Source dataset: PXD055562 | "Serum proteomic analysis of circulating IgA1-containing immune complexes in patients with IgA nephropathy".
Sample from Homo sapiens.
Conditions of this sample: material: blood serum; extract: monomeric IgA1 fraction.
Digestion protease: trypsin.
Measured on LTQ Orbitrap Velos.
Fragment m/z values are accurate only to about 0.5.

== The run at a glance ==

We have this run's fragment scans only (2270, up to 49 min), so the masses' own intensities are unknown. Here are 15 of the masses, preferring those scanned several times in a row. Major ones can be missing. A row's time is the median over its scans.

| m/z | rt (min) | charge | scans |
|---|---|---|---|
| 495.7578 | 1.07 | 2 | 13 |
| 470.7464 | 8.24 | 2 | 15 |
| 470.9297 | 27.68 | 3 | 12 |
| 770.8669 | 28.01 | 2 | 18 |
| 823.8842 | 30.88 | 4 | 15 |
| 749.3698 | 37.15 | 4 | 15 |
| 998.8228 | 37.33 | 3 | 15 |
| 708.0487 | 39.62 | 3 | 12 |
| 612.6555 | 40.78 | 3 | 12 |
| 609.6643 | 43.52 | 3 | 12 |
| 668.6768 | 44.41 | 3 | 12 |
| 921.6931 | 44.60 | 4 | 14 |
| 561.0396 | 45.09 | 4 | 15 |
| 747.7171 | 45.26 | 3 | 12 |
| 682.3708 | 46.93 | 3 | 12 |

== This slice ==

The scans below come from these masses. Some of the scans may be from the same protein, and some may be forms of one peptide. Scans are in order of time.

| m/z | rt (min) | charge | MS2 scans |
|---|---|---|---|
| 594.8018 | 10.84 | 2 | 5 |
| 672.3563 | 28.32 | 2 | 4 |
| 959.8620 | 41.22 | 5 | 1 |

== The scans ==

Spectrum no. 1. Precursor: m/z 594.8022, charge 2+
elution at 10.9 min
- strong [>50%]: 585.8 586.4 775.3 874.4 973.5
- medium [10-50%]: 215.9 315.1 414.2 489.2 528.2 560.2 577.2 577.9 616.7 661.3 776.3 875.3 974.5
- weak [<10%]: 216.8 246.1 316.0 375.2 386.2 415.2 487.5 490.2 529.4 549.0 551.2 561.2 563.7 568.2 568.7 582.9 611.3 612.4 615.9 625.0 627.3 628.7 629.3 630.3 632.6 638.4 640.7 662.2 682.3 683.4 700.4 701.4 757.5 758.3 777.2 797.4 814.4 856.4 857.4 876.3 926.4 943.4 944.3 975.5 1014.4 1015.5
Best hit: SQVVNTANEAR, 99%
Fragment assignments:
ion	m/z
b2	215.9
y2	246.1
b3	315.1
y3	375.2
a4	386.2
b4	414.2
b4 isotope	415.2
y9++	487.5
y4	489.2
y4 isotope	490.2
b5	528.2
b5 isotope	529.4
y5	560.2
y5 isotope	561.2
p-H2O++	585.8
b6-H2O	611.3
b6	629.3
y6	661.3
y6 isotope	662.2
b7-H2O	682.3
b7-NH3	683.4
b7	700.4
b7 isotope	701.4
y7	775.3
y7 isotope	776.3
b8-NH3	797.4
b8	814.4
y8-H2O	856.4
y8-NH3	857.4
y8	874.4
y8 isotope	875.3
b9-NH3	926.4
b9	943.4
b9 isotope	944.3
y9	973.5
y9 isotope	974.5
b10	1014.4
b10 isotope	1015.5

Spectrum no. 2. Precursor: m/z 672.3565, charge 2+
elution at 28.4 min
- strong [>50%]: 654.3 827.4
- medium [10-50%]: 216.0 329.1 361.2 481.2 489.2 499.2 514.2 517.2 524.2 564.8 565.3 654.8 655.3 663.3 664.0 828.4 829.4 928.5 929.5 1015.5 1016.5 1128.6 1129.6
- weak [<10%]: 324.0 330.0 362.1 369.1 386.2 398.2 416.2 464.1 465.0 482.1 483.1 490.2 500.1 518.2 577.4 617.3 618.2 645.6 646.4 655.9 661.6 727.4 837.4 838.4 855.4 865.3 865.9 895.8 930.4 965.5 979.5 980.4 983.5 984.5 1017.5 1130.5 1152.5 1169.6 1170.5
Best hit: SQLSTPLQQWR, 99%
Fragment assignments:
ion	m/z
b2	216.0
b3	329.1
y2	361.2
y2 isotope	362.1
b4-H2O	398.2
b4	416.2
y3	489.2
y3 isotope	490.2
b5-H2O	499.2
b5	517.2
b5 isotope	518.2
y9++	564.8
y4	617.3
y4 isotope	618.2
p-H2O++	663.3
b7	727.4
y6	827.4
y6 isotope	828.4
b8-H2O	837.4
b8	855.4
y7	928.5
y7 isotope	929.5
b9-H2O	965.5
b9	983.5
b9 isotope	984.5
y8	1015.5
y8 isotope	1016.5
y9	1128.6
y9 isotope	1129.6
b10-NH3	1152.5
b10	1169.6
b10 isotope	1170.5

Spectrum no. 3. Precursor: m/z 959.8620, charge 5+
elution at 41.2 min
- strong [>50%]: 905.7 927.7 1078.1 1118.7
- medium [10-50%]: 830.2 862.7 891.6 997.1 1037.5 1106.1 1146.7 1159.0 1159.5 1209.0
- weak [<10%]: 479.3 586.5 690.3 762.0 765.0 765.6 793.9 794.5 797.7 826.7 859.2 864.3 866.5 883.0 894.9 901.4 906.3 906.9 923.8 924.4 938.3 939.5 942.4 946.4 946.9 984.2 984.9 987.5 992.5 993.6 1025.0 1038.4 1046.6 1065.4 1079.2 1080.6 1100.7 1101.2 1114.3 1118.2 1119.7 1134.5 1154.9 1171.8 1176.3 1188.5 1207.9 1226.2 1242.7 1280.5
Best hit: no confident match

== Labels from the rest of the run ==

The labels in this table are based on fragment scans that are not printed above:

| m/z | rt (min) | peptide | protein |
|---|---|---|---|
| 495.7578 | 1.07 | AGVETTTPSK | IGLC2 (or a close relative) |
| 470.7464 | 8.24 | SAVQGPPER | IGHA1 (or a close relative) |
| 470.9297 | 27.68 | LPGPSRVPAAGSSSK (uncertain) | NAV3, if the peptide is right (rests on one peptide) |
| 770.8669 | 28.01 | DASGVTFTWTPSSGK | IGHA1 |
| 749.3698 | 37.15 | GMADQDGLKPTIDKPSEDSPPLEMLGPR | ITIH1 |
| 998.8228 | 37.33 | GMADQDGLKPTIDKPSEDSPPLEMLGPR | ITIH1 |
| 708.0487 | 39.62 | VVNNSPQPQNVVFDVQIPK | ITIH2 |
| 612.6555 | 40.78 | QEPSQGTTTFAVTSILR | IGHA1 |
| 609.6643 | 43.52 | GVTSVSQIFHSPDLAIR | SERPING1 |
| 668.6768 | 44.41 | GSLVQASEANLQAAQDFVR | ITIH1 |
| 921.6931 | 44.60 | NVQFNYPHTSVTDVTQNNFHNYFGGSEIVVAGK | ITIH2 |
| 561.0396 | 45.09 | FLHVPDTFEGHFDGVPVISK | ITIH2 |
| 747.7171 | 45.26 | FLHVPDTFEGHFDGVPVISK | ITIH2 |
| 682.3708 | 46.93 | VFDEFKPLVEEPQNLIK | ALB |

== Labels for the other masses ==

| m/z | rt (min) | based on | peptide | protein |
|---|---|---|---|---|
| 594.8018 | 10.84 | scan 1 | SQVVNTANEAR | ITIH1 |
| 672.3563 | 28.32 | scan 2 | SQLSTPLQQWR | Immunoglobulin delta heavy chain (P0DOX3) (or a close relative) |
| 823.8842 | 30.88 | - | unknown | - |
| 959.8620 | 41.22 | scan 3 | unknown | - |